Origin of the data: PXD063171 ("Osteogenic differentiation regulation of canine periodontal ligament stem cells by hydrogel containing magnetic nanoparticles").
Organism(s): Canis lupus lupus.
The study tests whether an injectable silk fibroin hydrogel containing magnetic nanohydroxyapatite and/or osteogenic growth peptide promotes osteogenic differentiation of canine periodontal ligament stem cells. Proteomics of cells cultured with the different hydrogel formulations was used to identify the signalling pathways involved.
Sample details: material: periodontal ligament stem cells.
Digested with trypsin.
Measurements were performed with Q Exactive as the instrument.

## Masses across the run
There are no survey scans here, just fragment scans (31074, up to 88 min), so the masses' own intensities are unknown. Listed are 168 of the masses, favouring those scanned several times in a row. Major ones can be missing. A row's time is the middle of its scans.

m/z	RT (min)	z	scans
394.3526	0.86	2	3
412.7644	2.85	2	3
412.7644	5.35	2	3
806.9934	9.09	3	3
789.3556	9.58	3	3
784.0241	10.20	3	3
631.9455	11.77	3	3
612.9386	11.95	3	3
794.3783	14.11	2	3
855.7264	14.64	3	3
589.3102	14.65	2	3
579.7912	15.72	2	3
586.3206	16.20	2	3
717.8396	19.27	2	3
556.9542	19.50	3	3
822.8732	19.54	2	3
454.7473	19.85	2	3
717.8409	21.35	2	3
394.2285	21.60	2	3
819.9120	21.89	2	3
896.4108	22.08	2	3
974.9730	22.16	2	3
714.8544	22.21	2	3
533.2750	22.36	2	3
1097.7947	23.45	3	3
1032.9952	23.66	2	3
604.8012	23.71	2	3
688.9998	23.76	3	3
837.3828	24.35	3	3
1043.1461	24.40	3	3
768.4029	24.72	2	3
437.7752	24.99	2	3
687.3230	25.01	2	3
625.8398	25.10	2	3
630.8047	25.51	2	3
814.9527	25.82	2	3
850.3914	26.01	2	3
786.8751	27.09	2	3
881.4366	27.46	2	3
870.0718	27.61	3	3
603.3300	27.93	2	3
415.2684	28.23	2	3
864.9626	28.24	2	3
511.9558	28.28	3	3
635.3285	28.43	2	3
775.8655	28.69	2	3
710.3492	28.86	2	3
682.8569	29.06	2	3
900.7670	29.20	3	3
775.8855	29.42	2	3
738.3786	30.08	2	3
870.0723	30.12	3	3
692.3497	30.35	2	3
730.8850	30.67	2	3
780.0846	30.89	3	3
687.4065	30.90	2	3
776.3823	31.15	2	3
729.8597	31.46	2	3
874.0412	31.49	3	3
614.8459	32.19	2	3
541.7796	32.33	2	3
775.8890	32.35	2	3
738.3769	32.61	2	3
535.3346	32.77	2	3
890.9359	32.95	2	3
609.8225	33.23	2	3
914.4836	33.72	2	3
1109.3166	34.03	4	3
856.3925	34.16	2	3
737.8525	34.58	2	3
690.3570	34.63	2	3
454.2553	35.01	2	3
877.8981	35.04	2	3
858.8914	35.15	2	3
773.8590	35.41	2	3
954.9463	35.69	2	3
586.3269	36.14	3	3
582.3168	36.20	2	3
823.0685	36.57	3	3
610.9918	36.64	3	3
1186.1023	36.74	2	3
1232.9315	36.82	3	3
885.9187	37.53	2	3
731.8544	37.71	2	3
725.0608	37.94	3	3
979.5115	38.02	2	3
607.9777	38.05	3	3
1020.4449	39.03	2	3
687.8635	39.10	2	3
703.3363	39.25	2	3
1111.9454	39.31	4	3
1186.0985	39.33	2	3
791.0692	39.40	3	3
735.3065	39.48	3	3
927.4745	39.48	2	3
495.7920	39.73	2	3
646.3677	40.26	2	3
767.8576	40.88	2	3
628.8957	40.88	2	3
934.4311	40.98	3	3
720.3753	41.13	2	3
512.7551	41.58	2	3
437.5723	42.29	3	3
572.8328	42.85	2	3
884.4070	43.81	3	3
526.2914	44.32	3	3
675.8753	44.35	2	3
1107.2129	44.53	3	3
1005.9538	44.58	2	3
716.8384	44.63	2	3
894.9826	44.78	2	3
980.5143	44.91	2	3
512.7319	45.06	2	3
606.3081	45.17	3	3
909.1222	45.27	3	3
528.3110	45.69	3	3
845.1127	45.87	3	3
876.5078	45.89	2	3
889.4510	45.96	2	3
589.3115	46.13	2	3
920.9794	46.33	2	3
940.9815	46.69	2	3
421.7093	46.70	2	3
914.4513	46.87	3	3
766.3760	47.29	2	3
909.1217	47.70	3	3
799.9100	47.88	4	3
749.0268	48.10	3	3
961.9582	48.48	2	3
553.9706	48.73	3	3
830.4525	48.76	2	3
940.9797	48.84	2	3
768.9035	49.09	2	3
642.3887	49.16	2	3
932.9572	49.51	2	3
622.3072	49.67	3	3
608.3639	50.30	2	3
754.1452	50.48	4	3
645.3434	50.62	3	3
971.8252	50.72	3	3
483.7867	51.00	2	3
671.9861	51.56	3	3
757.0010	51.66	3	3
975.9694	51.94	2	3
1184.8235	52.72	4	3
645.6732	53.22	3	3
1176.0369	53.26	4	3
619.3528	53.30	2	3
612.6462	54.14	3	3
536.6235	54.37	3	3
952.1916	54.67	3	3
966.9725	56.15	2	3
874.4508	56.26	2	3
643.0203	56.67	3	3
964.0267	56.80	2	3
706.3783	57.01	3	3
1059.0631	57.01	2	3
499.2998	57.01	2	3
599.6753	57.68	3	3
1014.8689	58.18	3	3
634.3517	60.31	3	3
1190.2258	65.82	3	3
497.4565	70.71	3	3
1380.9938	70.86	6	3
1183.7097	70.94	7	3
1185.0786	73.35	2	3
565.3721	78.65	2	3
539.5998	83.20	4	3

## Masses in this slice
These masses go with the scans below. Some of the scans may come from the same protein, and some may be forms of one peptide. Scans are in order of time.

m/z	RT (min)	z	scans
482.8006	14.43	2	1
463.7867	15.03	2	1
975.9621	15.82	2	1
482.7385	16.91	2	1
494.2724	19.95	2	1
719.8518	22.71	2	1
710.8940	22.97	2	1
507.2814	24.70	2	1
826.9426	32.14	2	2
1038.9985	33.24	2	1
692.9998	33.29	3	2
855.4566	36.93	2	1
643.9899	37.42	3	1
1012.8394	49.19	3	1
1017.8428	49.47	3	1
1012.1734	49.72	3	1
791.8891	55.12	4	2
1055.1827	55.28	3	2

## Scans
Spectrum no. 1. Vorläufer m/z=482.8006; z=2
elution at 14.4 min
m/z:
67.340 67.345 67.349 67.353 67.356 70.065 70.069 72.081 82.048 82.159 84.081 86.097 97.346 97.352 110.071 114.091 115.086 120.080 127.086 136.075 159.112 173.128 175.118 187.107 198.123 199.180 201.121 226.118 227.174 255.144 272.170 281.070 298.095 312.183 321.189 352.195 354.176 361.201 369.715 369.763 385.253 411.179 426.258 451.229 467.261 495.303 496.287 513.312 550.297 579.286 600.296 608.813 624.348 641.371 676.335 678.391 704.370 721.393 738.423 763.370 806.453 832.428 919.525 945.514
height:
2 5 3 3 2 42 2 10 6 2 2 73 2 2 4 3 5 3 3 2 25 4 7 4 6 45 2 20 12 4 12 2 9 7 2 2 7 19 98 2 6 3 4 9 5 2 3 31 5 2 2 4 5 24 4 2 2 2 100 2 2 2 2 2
Putative peptide: ILPQQLPR, almost certain
Source protein: Integrin subunit alpha 5 (ITGA5, A0A8I3S2B2)
Assignments:
175.12  y1
272.17  y2
385.25  y3
513.31  y4
641.37  y5
321.19  y5++
738.42  y6
369.72  y6++
426.26  y7++
227.17  b2
255.14  y2-NH3
495.30  y4-H2O
496.29  y4-NH3
624.35  y5-NH3
721.39  y6-NH3
361.20  y6-NH3++
199.18  a2
198.12  int(PQ-CO)
226.12  int(PQ)
354.18  int(PQQ)
467.26  int(LPQQ)
70.07  Imm-P
86.10  Imm-L/I

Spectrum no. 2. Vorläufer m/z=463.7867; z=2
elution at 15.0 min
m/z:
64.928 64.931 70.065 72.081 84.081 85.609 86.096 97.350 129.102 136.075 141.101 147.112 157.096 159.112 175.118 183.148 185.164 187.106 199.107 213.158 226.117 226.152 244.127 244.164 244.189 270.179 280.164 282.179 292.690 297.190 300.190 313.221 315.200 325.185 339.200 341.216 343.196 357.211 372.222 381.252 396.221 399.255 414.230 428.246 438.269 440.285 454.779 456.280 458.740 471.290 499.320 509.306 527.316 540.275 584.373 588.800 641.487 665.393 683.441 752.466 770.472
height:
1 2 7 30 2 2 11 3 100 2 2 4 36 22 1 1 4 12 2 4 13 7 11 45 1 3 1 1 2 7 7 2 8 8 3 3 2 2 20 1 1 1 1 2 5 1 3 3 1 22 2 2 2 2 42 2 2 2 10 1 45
Putative peptide: GVSVLVGAPK, almost certain
Source protein: Integrin subunit alpha 5 (ITGA5, A0A8I3S2B2)
Assignments:
147.11  y1
244.16  y2
315.20  y3
372.22  y4
471.29  y5
584.37  y6
292.69  y6++
683.44  y7
770.47  y8
157.10  b2
244.13  b3
343.20  b4
456.28  b5
226.15  y2-H2O
297.19  y3-H2O
752.47  y8-H2O
226.12  b3-H2O
325.19  b4-H2O
438.27  b5-H2O
665.39  b8-H2O
129.10  a2
454.78  parent-H2O++
159.11  int(VS-CO)
185.16  int(VL-CO)
187.11  int(VS)
213.16  int(VL)
270.18  int(LVG)
282.18  int(SVL-H2O)
300.19  int(SVL)
341.22  int(LVGA)
399.26  int(VSVL)
70.07  Imm-P
72.08  Imm-V
84.08  Imm-K-NH3
86.10  Imm-L/I

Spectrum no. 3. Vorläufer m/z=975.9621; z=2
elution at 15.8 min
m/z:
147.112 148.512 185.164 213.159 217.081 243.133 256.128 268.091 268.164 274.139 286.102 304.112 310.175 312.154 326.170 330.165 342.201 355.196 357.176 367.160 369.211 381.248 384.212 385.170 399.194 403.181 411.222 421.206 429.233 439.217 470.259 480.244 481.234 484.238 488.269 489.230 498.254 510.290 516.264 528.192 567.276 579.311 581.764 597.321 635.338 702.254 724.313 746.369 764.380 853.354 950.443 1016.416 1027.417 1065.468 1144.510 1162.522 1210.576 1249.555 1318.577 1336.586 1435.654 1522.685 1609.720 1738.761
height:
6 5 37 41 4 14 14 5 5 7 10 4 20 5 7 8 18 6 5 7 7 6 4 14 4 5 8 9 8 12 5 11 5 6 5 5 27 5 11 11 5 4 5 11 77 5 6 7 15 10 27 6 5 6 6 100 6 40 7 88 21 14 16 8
Putative peptide: VLESSVSSPDGEEPVEYK, almost certain
Source protein: Integrin subunit alpha 5 (ITGA5, A0A8I3S2B2)
Assignments:
147.11  y1
310.18  y2
439.22  y3
635.34  y5
764.38  y6
950.44  y8
1065.47  y9
1162.52  y10
581.76  y10++
1249.56  y11
1336.59  y12
1435.65  y13
1522.69  y14
1609.72  y15
1738.76  y16
213.16  b2
342.20  b3
429.23  b4
516.26  b5
421.21  y3-H2O
746.37  y6-H2O
1144.51  y10-H2O
1318.58  y12-H2O
411.22  b4-H2O
498.25  b5-H2O
597.32  b6-H2O
185.16  a2
488.27  a5
217.08  int(ES)
243.13  int(LE)
256.13  int(SSV-H2O)
274.14  int(SSV)
286.10  int(ESS-H2O)
304.11  int(ESS)
312.15  int(LES-H2O)
326.17  int(EPV)
330.17  int(LES)
403.18  int(ESSV)
489.23  int(PVEY)
528.19  int(PDGEE)

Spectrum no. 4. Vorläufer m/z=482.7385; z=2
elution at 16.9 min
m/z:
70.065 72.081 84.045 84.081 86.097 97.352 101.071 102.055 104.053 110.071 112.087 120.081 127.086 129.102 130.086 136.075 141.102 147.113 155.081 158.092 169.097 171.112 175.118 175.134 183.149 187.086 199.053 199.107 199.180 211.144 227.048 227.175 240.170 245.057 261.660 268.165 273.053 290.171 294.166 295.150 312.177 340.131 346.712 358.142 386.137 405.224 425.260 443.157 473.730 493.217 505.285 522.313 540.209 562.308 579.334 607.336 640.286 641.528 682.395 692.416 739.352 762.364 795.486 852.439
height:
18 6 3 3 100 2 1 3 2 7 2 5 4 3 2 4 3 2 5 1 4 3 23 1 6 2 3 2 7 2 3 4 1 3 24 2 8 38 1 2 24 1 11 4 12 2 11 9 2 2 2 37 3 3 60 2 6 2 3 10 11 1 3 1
Putative peptide: C[Pyro-carbamidomethyl]ELGPLHR, more likely than not
Source protein: Integrin subunit alpha 5 (ITGA5, A0A8I3S2B2), if the peptide is right
Assignments:
175.12  y1
312.18  y2
425.26  y3
522.31  y4
261.66  y4++
579.33  y5
290.17  y5++
692.42  y6
346.71  y6++
273.05  b2
386.14  b3
443.16  b4
540.21  b5
158.09  y1-NH3
294.17  y2-H2O
295.15  y2-NH3
505.29  y4-NH3
562.31  y5-NH3
245.06  a2
358.14  a3
473.73  parent-H2O++
127.09  int(GP-CO)
155.08  int(GP)
171.11  int(LG)
183.15  int(PL-CO)
211.14  int(PL)
268.17  int(LGP)
405.22  int(GPLH)
70.07  Imm-P
84.05  Imm-E-H2O
86.10  Imm-L/I
102.06  Imm-E
110.07  Imm-H
112.09  Imm-R-NH3

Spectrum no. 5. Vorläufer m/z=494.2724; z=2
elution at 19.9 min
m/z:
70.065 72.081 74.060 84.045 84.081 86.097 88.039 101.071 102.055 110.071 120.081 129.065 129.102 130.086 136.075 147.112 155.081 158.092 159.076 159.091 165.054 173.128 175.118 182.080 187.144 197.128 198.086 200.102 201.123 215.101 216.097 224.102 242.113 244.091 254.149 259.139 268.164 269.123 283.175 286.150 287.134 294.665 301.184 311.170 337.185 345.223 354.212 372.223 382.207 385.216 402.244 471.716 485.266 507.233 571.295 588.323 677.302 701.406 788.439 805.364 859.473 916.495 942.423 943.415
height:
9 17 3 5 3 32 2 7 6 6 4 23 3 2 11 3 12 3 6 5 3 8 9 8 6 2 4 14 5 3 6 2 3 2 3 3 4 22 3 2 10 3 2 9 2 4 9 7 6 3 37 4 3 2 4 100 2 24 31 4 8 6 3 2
Putative peptide: AGASIWGGLR, almost certain
Source protein: Integrin subunit alpha 5 (ITGA5, A0A8I3S2B2)
Assignments:
175.12  y1
345.22  y3
402.24  y4
588.32  y5
294.67  y5++
701.41  y6
788.44  y7
859.47  y8
916.50  y9
129.07  b2
200.10  b3
287.13  b4
158.09  y1-NH3
385.22  y4-NH3
571.30  y5-NH3
286.15  y5-NH3++
269.12  b4-H2O
382.21  b5-H2O
101.07  a2
259.14  a4
485.27  parent-H2O++
159.08  int(AS)
173.13  int(SI-CO)
198.09  int(GAS-H2O)
201.12  int(SI)
216.10  int(GAS)
86.10  Imm-L/I
159.09  Imm-W

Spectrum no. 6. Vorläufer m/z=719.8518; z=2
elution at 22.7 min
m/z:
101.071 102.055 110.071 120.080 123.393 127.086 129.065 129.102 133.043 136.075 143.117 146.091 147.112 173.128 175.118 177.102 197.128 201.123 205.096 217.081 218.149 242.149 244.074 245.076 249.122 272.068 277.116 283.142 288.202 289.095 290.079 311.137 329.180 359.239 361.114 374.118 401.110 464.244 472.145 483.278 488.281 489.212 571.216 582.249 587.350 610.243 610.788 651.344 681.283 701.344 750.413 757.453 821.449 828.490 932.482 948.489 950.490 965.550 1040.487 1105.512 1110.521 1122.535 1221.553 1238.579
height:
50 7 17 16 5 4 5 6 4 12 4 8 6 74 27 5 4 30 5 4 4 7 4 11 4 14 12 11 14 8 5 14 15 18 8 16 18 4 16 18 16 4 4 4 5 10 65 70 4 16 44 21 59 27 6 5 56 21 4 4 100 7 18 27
Putative peptide: SLQC[Carbamidomethyl]EAVYEALR, almost certain
Source protein: Integrin subunit alpha 5 (ITGA5, A0A8I3S2B2)
Assignments:
175.12  y1
288.20  y2
359.24  y3
488.28  y4
651.34  y5
750.41  y6
821.45  y7
950.49  y8
1110.52  y9
1238.58  y10
201.12  b2
329.18  b3
489.21  b4
932.48  y8-H2O
1221.55  y10-NH3
610.79  y10-H2O++
173.13  a2
242.15  int(LQ)
272.07  int(C[Carbamidomethyl]E-H2O)
289.10  int(QC[Carbamidomethyl])
290.08  int(C[Carbamidomethyl]E)
361.11  int(C[Carbamidomethyl]EA)
101.07  Imm-Q
102.06  Imm-E
133.04  Imm-C(cam)
136.08  Imm-Y

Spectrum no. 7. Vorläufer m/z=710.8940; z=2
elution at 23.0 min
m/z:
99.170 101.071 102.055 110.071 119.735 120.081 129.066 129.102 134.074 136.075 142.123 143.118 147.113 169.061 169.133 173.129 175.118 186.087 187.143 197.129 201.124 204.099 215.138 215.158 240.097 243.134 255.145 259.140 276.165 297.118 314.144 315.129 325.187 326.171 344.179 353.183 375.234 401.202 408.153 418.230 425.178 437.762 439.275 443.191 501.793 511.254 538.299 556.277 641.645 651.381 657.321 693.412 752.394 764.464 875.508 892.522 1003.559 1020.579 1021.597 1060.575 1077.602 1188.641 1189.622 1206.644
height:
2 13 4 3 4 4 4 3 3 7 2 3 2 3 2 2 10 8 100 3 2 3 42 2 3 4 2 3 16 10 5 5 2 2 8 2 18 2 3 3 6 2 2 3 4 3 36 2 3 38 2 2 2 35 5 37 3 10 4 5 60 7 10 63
Putative peptide: TLEGQQLLYVTR, almost certain
Source protein: Integrin subunit alpha 5 (ITGA5, A0A8I3S2B2)
Assignments:
175.12  y1
276.17  y2
375.23  y3
538.30  y4
651.38  y5
764.46  y6
892.52  y7
1020.58  y8
1077.60  y9
1206.64  y10
215.14  b2
344.18  b3
401.20  b4
657.32  b6
259.14  y2-NH3
437.76  y7-H2O++
1003.56  y8-NH3
501.79  y8-H2O++
1060.58  y9-NH3
1188.64  y10-H2O
1189.62  y10-NH3
197.13  b2-H2O
326.17  b3-H2O
511.25  b5-H2O
752.39  b7-H2O
187.14  a2
173.13  int(VT-CO)
186.09  int(GQ)
201.12  int(VT)
243.13  int(LE)
297.12  int(EGQ-H2O)
314.14  int(GQQ)
315.13  int(EGQ)
101.07  Imm-Q
102.06  Imm-E
136.08  Imm-Y

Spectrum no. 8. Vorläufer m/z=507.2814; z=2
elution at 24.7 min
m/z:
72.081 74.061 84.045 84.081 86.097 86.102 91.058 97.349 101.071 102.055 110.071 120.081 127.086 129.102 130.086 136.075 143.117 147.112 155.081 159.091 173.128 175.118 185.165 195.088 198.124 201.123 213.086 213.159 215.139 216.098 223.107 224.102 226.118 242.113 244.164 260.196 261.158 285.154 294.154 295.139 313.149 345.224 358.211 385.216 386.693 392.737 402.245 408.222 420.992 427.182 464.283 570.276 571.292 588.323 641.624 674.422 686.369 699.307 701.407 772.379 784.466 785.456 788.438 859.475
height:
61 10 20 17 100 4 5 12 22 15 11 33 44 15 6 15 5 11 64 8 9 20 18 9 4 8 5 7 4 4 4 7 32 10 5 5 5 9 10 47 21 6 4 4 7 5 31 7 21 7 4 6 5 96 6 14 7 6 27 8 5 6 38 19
Compared with scan 5, the neutral mass is about 26.02 Da heavier. Shared peaks include that scan's y1, y3, y4, y5, y6, y7 and y8. Moved by the same mass: that scan's b2 to 155.08, b3 to 226.12, b4 to 313.15.
Putative peptide: [Delta:H(2)C(2)]-AGASIWGGLR, highly likely
Source protein: Integrin subunit alpha 5 (ITGA5, A0A8I3S2B2)
Assignments:
175.12  y1
345.22  y3
402.25  y4
588.32  y5
701.41  y6
788.44  y7
859.48  y8
155.08  b2
226.12  b3
313.15  b4
385.22  y4-NH3
571.29  y5-NH3
295.14  b4-H2O
408.22  b5-H2O
127.09  a2
198.12  a3
285.15  a4
173.13  int(SI-CO)
201.12  int(SI)
216.10  int(GAS)
86.10  Imm-L/I
159.09  Imm-W

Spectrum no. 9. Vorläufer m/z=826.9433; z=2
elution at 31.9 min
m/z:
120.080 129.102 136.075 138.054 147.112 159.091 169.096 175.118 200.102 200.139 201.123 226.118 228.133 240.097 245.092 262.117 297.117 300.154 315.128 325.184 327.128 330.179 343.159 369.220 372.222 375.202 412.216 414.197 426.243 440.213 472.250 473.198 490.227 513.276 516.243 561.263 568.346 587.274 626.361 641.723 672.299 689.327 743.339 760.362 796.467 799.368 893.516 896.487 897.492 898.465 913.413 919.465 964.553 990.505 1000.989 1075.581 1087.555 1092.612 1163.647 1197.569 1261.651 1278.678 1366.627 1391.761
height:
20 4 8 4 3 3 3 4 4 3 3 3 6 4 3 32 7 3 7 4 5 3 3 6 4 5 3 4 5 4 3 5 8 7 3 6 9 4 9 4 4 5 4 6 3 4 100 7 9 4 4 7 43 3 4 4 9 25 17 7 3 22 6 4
Putative peptide: FNLDAQAPAVLSGPPR, almost certain
Source protein: Integrin subunit alpha 5 (ITGA5, A0A8I3S2B2)
Assignments:
175.12  y1
369.22  y3
426.24  y4
513.28  y5
626.36  y6
796.47  y8
893.52  y9
964.55  y10
1092.61  y11
1163.65  y12
1278.68  y13
1391.76  y14
262.12  b2
375.20  b3
490.23  b4
561.26  b5
689.33  b6
760.36  b7
1075.58  y11-NH3
1261.65  y13-NH3
245.09  b2-NH3
473.20  b4-NH3
672.30  b6-NH3
743.34  b7-NH3
169.10  int(AP)
200.10  int(AQ)
200.14  int(NL-CO)
201.12  int(LS)
228.13  int(NL)
300.15  int(LDA)
315.13  int(DAQ)
343.16  int(NLD)
414.20  int(NLDA)
120.08  Imm-F

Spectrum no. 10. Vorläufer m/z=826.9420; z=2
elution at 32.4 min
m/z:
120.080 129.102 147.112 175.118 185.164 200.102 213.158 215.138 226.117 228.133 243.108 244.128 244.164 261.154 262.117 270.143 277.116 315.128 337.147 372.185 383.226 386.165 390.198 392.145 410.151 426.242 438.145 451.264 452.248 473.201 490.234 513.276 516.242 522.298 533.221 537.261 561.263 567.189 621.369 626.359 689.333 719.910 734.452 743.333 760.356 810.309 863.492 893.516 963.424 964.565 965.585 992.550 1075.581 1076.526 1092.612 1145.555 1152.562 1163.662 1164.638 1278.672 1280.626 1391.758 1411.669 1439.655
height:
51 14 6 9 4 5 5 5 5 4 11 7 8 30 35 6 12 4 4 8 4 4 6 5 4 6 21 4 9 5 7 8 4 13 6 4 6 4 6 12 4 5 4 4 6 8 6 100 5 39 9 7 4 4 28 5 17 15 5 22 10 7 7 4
Same precursor as scan 9. Shared peaks include that scan's y1, y4, y5, y6, y9, y11, y13 and y14.
Putative peptide: FNLDAQAPAVLSGPPR, almost certain
Source protein: Integrin subunit alpha 5 (ITGA5, A0A8I3S2B2)
Assignments:
175.12  y1
426.24  y4
513.28  y5
626.36  y6
893.52  y9
1092.61  y11
1278.67  y13
1391.76  y14
262.12  b2
561.26  b5
760.36  b7
1075.58  y11-NH3
473.20  b4-NH3
743.33  b7-NH3
185.16  int(VL-CO)
200.10  int(AQ)
213.16  int(VL)
228.13  int(NL)
315.13  int(DAQ)
386.17  int(DAQA)
120.08  Imm-F

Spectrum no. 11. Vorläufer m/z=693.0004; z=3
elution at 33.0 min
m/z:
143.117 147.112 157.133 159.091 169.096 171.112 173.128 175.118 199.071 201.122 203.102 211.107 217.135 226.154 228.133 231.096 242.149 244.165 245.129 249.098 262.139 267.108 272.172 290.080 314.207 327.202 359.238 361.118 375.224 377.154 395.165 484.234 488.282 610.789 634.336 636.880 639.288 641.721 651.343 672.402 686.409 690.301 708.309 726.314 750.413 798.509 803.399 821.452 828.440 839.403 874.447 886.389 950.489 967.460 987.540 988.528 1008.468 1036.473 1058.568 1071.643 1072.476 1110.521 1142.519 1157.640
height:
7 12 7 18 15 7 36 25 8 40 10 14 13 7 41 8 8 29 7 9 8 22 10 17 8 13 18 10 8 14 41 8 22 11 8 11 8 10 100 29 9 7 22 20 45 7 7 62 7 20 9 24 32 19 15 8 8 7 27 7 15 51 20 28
Against scan 6, this peptide measures about 638.29 Da heavier. Recurring here: scan 6's y1, y3, y4, y5, y6, y7, y8 and y9. Shifted by that mass: scan 6's b2 to 839.40 (b7 here), b3 to 967.46 (b8 here).
Putative peptide: EHQPFSLQC[Carbamidomethyl]EAVYEALR, almost certain
Source protein: Integrin subunit alpha 5 (ITGA5, A0A8I3S2B2)
Assignments:
175.12  y1
359.24  y3
488.28  y4
651.34  y5
750.41  y6
821.45  y7
950.49  y8
1110.52  y9
267.11  b2
395.17  b3
639.29  b5
726.31  b6
839.40  b7
967.46  b8
484.23  b8++
610.79  y10-H2O++
249.10  b2-H2O
377.15  b3-H2O
708.31  b6-H2O
886.39  b15-H2O++
143.12  int(AV-CO)
171.11  int(AV)
173.13  int(SL-CO)
201.12  int(SL)
242.15  int(LQ)
245.13  int(PF)
290.08  int(C[Carbamidomethyl]E)
361.12  int(C[Carbamidomethyl]EA)
Another precursor seems to contribute: VQVALEELQDLK/2 at m/z 692.89, with y1 147.11, b2 228.13, b3 327.20, y3 375.22, y7 874.45, y9 1058.57, y10 1157.64

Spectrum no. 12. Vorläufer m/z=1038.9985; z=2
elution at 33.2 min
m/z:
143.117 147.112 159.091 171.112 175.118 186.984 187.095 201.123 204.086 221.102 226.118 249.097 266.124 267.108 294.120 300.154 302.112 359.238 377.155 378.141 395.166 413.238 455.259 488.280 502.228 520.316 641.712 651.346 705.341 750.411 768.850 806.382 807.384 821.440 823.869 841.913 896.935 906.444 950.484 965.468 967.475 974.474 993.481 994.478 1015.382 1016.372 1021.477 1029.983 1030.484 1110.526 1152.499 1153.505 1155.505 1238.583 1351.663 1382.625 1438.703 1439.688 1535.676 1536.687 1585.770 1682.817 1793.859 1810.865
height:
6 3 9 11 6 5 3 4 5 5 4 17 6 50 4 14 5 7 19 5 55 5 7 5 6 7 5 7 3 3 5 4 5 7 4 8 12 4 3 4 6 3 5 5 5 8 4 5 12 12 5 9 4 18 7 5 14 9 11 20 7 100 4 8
The same neutral mass as scan 11, in a different charge state and at about the same time. The peaks in common include scan 11's y1, y3, y4, y5, y6, y7, y8 and y9.
Putative peptide: EHQPFSLQC[Carbamidomethyl]EAVYEALR, almost certain
Source protein: Integrin subunit alpha 5 (ITGA5, A0A8I3S2B2)
Assignments:
175.12  y1
359.24  y3
488.28  y4
651.35  y5
750.41  y6
821.44  y7
950.48  y8
1110.53  y9
1238.58  y10
1351.66  y11
1438.70  y12
1585.77  y13
1682.82  y14
841.91  y14++
1810.87  y15
974.47  y16++
267.11  b2
395.17  b3
967.48  b8
1793.86  y15-NH3
896.94  y15-H2O++
965.47  y16-H2O++
249.10  b2-H2O
377.16  b3-H2O
378.14  b3-NH3
1029.98  parent-H2O++
1030.48  parent-NH3++
143.12  int(AV-CO)
171.11  int(AV)
201.12  int(SL)
226.12  int(QP)
266.12  int(HQ)
300.15  int(EAV)

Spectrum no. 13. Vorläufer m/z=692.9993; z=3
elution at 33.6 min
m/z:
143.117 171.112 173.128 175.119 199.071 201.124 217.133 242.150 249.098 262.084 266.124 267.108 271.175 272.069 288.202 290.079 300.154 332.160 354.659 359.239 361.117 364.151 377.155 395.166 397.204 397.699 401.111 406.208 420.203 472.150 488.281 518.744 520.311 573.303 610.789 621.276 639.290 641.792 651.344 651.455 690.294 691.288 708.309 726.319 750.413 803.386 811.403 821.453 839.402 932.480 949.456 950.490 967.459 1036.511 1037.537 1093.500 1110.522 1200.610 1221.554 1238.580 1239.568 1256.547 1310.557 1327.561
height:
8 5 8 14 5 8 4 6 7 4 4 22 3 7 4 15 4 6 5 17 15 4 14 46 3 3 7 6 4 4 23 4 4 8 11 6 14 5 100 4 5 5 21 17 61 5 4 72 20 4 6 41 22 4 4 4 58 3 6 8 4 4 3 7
The same precursor as scan 11. Recurring here: scan 11's y1, y3, y4, y5, y6, y7, y8 and y9.
Putative peptide: EHQPFSLQC[Carbamidomethyl]EAVYEALR, almost certain
Source protein: Integrin subunit alpha 5 (ITGA5, A0A8I3S2B2)
Assignments:
175.12  y1
288.20  y2
359.24  y3
488.28  y4
651.34  y5
750.41  y6
821.45  y7
950.49  y8
1110.52  y9
1238.58  y10
267.11  b2
395.17  b3
639.29  b5
726.32  b6
839.40  b7
420.20  b7++
967.46  b8
1327.56  b11
271.18  y2-NH3
932.48  y8-H2O
1093.50  y9-NH3
1221.55  y10-NH3
610.79  y10-H2O++
249.10  b2-H2O
377.16  b3-H2O
621.28  b5-H2O
708.31  b6-H2O
354.66  b6-H2O++
949.46  b8-H2O
811.40  a7
143.12  int(AV-CO)
171.11  int(AV)
173.13  int(SL-CO)
201.12  int(SL)
242.15  int(LQ)
262.08  int(C[Carbamidomethyl]E-CO)
266.12  int(HQ)
272.07  int(C[Carbamidomethyl]E-H2O)
290.08  int(C[Carbamidomethyl]E)
300.15  int(EAV)
332.16  int(PFS)
361.12  int(C[Carbamidomethyl]EA)
364.15  int(YEA)
573.30  int(PFSLQ)

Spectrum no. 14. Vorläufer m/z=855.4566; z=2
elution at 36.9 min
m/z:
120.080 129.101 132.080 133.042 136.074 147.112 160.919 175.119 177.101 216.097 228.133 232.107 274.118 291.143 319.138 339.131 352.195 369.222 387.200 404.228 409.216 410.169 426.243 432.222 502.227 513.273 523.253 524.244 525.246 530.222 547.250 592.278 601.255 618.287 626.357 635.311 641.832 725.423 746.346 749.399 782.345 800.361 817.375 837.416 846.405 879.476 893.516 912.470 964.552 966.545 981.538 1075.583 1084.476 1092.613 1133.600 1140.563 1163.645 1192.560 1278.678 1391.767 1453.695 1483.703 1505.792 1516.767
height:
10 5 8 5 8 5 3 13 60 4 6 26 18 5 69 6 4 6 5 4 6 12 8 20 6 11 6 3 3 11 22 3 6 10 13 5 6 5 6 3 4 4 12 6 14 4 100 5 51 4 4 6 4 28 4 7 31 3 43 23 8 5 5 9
Compared with scan 9, this peptide measures about 57.03 Da heavier. Recurring here: that scan's y5, y6, y9, y10, y11, y12, y13 and y14. Shifted by that mass: that scan's b2 to 319.14 (b3 here), b3 to 432.22 (b4 here), b4 to 547.25 (b5 here), b5 to 618.29 (b6 here), b6 to 746.35 (b7 here).
Putative peptide: GFNLDAQAPAVLSGPPR, almost certain
Source protein: Integrin subunit alpha 5 (ITGA5, A0A8I3S2B2)
Assignments:
175.12  y1
369.22  y3
426.24  y4
513.27  y5
626.36  y6
725.42  y7
893.52  y9
964.55  y10
1092.61  y11
1163.65  y12
1278.68  y13
1391.77  y14
1505.79  y15
319.14  b3
432.22  b4
547.25  b5
618.29  b6
746.35  b7
817.38  b8
352.20  y3-NH3
409.22  y4-NH3
1075.58  y11-NH3
530.22  b5-NH3
601.26  b6-NH3
800.36  b8-NH3
177.10  a2
291.14  a3
404.23  a4
228.13  int(NL)
120.08  Imm-F

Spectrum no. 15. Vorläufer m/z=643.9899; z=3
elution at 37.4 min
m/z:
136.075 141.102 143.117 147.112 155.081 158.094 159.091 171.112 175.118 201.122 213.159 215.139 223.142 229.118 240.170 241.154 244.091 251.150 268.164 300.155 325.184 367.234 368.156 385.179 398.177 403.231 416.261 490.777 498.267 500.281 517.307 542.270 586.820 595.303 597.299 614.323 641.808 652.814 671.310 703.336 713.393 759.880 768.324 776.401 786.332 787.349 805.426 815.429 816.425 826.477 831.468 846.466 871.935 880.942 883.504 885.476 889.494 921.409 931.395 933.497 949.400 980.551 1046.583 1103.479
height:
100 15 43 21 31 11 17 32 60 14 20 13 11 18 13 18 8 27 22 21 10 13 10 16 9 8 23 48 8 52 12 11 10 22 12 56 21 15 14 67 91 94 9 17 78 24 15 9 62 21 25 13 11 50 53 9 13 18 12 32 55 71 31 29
Putative peptide: HLSFGEDYPGIVNPLDR as its M+1 isotope, almost certain
Source protein: Endoplasmic reticulum-Golgi intermediate compartment protein (ERGIC3, A0A8C0P606)
Assignments:
175.12  y1
403.23  y3
500.28  y4
614.32  y5
713.39  y6
826.48  y7
883.50  y8
980.55  y9
490.78  y9++
251.15  b2
542.27  b5
671.31  b6
786.33  b7
949.40  b8
1103.48  b10
158.09  y1-NH3
597.30  y5-NH3
768.32  b7-H2O
931.40  b8-H2O
921.41  a8
143.12  int(GI-CO)
155.08  int(PG)
171.11  int(GI)
201.12  int(LS)
213.16  int(IV)
229.12  int(LD)
268.16  int(PGI)
325.18  int(NPL)
367.23  int(PGIV)
136.08  Imm-Y

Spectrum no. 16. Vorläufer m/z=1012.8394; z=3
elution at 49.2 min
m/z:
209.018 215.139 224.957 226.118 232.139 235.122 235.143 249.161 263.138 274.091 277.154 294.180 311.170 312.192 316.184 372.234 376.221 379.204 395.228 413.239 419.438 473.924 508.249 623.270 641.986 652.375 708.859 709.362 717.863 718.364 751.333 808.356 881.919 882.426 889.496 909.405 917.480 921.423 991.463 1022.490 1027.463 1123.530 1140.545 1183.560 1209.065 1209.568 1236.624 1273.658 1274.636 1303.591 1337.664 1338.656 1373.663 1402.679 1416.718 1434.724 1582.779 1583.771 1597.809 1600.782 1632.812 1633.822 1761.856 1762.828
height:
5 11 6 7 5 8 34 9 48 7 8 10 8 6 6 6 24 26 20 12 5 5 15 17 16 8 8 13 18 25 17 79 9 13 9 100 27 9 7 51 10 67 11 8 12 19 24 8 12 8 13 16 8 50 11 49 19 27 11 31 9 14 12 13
Putative peptide: VYIYLQHPAGMEPTPTLTLTGQDEFGR as its M+2 isotope, almost certain
Source protein: Integrin subunit alpha 5 (ITGA5, A0A8I3S2B2)
Assignments:
232.14  y2
379.20  y3
508.25  y4
623.27  y5
751.33  y6
808.36  y7
909.41  y8
1022.49  y9
1123.53  y10
1236.62  y11
1337.66  y12
1434.72  y13
717.86  y13++
1632.81  y15
1761.86  y16
263.14  b2
376.22  b3
652.38  b5
917.48  b7
1402.68  b12
1600.78  b14
1416.72  y13-H2O
708.86  y13-H2O++
1183.56  y22-NH3++
1582.78  b14-H2O
1583.77  b14-NH3
235.14  a2
215.14  int(TL)
226.12  int(PAG)
277.15  int(YI)
294.18  int(PTL-H2O)
312.19  int(PTL)
316.18  int(TLT)
413.24  int(TPTL)
709.36  y13-H2O++ M+1
718.36  y13++ M+1
1633.82  y15 M+1

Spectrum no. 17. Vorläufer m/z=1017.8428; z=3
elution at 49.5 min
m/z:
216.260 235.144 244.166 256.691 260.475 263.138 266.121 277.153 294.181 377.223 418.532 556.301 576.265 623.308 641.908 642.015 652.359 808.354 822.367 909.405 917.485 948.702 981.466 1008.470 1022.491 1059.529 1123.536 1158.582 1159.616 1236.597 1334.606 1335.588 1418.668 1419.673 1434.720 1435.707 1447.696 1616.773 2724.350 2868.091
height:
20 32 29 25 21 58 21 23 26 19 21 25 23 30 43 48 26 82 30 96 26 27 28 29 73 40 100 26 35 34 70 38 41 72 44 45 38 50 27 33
Putative peptide: VYIYLQHP[Oxidation]AGMEPTPTLTLTGQDEFGR as its M+1 isotope, more likely than not or VYIYLQHPAGM[Oxidation]EPTPTLTLTGQDEFGR as its M+1 isotope, less likely
Same sequence; the site is what is uncertain.
Source protein: Integrin subunit alpha 5 (ITGA5, A0A8I3S2B2)
Assignments, assuming the first:
808.35  y7
909.41  y8
1022.49  y9
1123.54  y10
1434.72  y13
263.14  b2
652.36  b5
917.49  b7
1158.58  b10
1418.67  b12
1616.77  b14
235.14  a2
266.12  int(QH)
277.15  int(YI)
1419.67  b12 M+1

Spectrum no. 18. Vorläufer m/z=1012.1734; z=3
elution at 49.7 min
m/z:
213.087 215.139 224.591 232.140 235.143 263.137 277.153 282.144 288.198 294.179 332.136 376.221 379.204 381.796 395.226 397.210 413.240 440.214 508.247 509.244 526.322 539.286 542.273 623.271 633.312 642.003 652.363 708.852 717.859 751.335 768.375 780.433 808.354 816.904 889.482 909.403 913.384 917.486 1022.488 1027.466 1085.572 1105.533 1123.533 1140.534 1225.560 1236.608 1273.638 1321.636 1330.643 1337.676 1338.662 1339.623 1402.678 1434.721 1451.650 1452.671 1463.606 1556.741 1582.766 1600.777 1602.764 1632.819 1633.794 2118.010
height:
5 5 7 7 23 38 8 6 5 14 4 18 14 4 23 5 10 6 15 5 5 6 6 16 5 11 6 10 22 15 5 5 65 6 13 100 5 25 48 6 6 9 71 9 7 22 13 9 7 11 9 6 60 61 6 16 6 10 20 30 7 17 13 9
Putative peptide: VYIYLQHPAGMEPTPTLTLTGQDEFGR, almost certain
Source protein: Integrin subunit alpha 5 (ITGA5, A0A8I3S2B2)
Assignments:
232.14  y2
379.20  y3
508.25  y4
623.27  y5
751.34  y6
808.35  y7
909.40  y8
1022.49  y9
1123.53  y10
1236.61  y11
1337.68  y12
1434.72  y13
717.86  y13++
768.38  y14++
1632.82  y15
816.90  y15++
2118.01  y20
263.14  b2
376.22  b3
539.29  b4
652.36  b5
780.43  b6
917.49  b7
1085.57  b9
1273.64  b11
1402.68  b12
1600.78  b14
1105.53  y10-H2O
708.85  y13-H2O++
1321.64  y24-NH3++
1582.77  b14-H2O
235.14  a2
215.14  int(TL)
277.15  int(YI)
397.21  int(PTPT)
413.24  int(TPTL)
440.21  int(YIY)
526.32  int(PTLTL)
542.27  int(YLQH)

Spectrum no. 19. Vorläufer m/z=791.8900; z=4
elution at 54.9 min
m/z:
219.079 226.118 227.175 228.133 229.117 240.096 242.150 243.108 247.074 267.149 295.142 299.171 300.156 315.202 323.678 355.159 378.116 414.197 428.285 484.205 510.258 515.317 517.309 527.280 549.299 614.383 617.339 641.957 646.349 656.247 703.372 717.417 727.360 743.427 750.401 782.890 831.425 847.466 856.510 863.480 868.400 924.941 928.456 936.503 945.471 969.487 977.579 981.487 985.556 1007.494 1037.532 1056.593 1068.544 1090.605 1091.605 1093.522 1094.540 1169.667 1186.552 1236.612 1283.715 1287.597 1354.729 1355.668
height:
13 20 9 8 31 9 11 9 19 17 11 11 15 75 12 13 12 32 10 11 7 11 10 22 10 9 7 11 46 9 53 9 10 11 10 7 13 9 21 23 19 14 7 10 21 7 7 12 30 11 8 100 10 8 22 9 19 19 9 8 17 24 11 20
Putative peptide: EQPQEEGDVGPAVQHVYELINQGPSSISR as its M+1 isotope, highly likely
Source protein: Integrin subunit alpha 5 (ITGA5, A0A8I3S2B2)
Assignments:
549.30  y5
646.35  y6
323.68  y6++
703.37  y7
831.43  y8
945.47  y9
969.49  y27+++
727.36  y27++++
355.16  b3
928.46  y9-NH3
240.10  b2-H2O

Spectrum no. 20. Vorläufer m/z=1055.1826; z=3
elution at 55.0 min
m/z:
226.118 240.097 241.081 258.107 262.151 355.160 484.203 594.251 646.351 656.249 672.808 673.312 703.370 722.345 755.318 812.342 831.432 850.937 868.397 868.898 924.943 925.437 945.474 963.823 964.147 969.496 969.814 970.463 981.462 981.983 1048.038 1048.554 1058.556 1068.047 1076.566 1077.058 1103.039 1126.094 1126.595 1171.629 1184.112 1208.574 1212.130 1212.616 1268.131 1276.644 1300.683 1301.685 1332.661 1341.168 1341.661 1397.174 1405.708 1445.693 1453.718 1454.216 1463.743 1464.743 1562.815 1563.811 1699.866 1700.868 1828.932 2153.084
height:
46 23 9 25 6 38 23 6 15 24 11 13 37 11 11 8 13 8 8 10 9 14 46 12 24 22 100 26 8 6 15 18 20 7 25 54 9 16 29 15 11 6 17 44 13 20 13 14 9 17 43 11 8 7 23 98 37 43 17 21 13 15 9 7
Putative peptide: EQPQEEGDVGPAVQHVYELINQGPSSISR, almost certain
Source protein: Integrin subunit alpha 5 (ITGA5, A0A8I3S2B2)
Assignments:
262.15  y2
646.35  y6
703.37  y7
831.43  y8
945.47  y9
1058.56  y10
1171.63  y11
1300.68  y12
1463.74  y13
1562.82  y14
1699.87  y15
1048.04  y19++
1076.57  y20++
1126.09  y21++
1212.13  y23++
1276.64  y24++
1341.17  y25++
1453.72  y27++
258.11  b2
355.16  b3
1068.05  y20-NH3++
1268.13  y24-NH3++
1332.66  y25-NH3++
240.10  b2-H2O
241.08  b2-NH3
594.25  b5-H2O
226.12  int(GPA)
484.20  int(PQEE)
656.25  int(PQEEGD)
1126.60  y21++ M+1
1301.69  y12 M+1
1341.66  y25++ M+1
1464.74  y13 M+1
1563.81  y14 M+1
1700.87  y15 M+1

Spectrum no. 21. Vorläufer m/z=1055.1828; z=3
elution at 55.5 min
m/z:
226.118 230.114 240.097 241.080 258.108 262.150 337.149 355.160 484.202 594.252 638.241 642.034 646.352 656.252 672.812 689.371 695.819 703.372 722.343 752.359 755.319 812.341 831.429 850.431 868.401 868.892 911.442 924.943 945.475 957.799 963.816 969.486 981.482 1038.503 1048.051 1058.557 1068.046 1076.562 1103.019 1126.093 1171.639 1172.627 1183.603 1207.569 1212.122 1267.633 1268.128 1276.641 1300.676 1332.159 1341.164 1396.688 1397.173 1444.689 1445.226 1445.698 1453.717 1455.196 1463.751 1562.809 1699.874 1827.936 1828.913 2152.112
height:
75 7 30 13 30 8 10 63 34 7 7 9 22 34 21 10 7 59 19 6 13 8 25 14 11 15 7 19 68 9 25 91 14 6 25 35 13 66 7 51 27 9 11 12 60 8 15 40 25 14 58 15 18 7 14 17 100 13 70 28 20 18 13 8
Same precursor as scan 20. The peaks in common include scan 20's y15, y19++, y20++, y21++, y23++, y24++, y25++ and y27++.
Putative peptide: EQPQEEGDVGPAVQHVYELINQGPSSISR, almost certain
Source protein: Integrin subunit alpha 5 (ITGA5, A0A8I3S2B2)
Assignments:
262.15  y2
646.35  y6
703.37  y7
831.43  y8
945.48  y9
1058.56  y10
1171.64  y11
1300.68  y12
1463.75  y13
1562.81  y14
1699.87  y15
850.43  y15++
1827.94  y16
1048.05  y19++
2152.11  y20
1076.56  y20++
1126.09  y21++
1183.60  y22++
1212.12  y23++
1276.64  y24++
1341.16  y25++
1453.72  y27++
258.11  b2
355.16  b3
1068.05  y20-NH3++
1267.63  y24-H2O++
1268.13  y24-NH3++
1332.16  y25-H2O++
1396.69  y26-NH3++
240.10  b2-H2O
241.08  b2-NH3
337.15  b3-H2O
594.25  b5-H2O
230.11  a2
226.12  int(QP)
484.20  int(PQEE)
656.25  int(PQEEGD)

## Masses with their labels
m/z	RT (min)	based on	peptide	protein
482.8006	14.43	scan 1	ILPQQLPR	ITGA5
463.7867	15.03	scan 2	GVSVLVGAPK	ITGA5
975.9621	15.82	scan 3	VLESSVSSPDGEEPVEYK	ITGA5
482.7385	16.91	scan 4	C[Pyro-carbamidomethyl]ELGPLHR (uncertain)	ITGA5, if the peptide is right
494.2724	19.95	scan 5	AGASIWGGLR	ITGA5
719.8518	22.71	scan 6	SLQC[Carbamidomethyl]EAVYEALR	ITGA5
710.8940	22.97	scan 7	TLEGQQLLYVTR	ITGA5
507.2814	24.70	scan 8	[Delta:H(2)C(2)]-AGASIWGGLR	ITGA5
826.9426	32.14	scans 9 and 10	FNLDAQAPAVLSGPPR	ITGA5
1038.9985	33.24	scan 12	EHQPFSLQC[Carbamidomethyl]EAVYEALR	ITGA5
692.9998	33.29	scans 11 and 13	EHQPFSLQC[Carbamidomethyl]EAVYEALR	ITGA5
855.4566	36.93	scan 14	GFNLDAQAPAVLSGPPR	ITGA5
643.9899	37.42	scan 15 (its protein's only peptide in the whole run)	HLSFGEDYPGIVNPLDR as its M+1 isotope	ERGIC3 (rests on one peptide)
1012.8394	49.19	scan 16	VYIYLQHPAGMEPTPTLTLTGQDEFGR as its M+2 isotope	ITGA5
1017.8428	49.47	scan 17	VYIYLQHP[Oxidation]AGMEPTPTLTLTGQDEFGR as its M+1 isotope (site uncertain)	ITGA5
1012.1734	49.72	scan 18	VYIYLQHPAGMEPTPTLTLTGQDEFGR	ITGA5
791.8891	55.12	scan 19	EQPQEEGDVGPAVQHVYELINQGPSSISR as its M+1 isotope	ITGA5
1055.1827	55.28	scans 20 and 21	EQPQEEGDVGPAVQHVYELINQGPSSISR	ITGA5

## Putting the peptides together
- Scans 1, 2, 3, 5, 6, 7, 8, 9, 10, 11, 12, 13, 14, 16, 17, 18, 19, 20 and 21: 11 peptides of Integrin subunit alpha 5 (ITGA5, A0A8I3S2B2). These scans cover residues 43-59, 75-84, 122-139, 367-393, 741-750, 816-844, 854-865, 953-969 and 974-981 of its 1053 residues. Scan 4 may belong here too.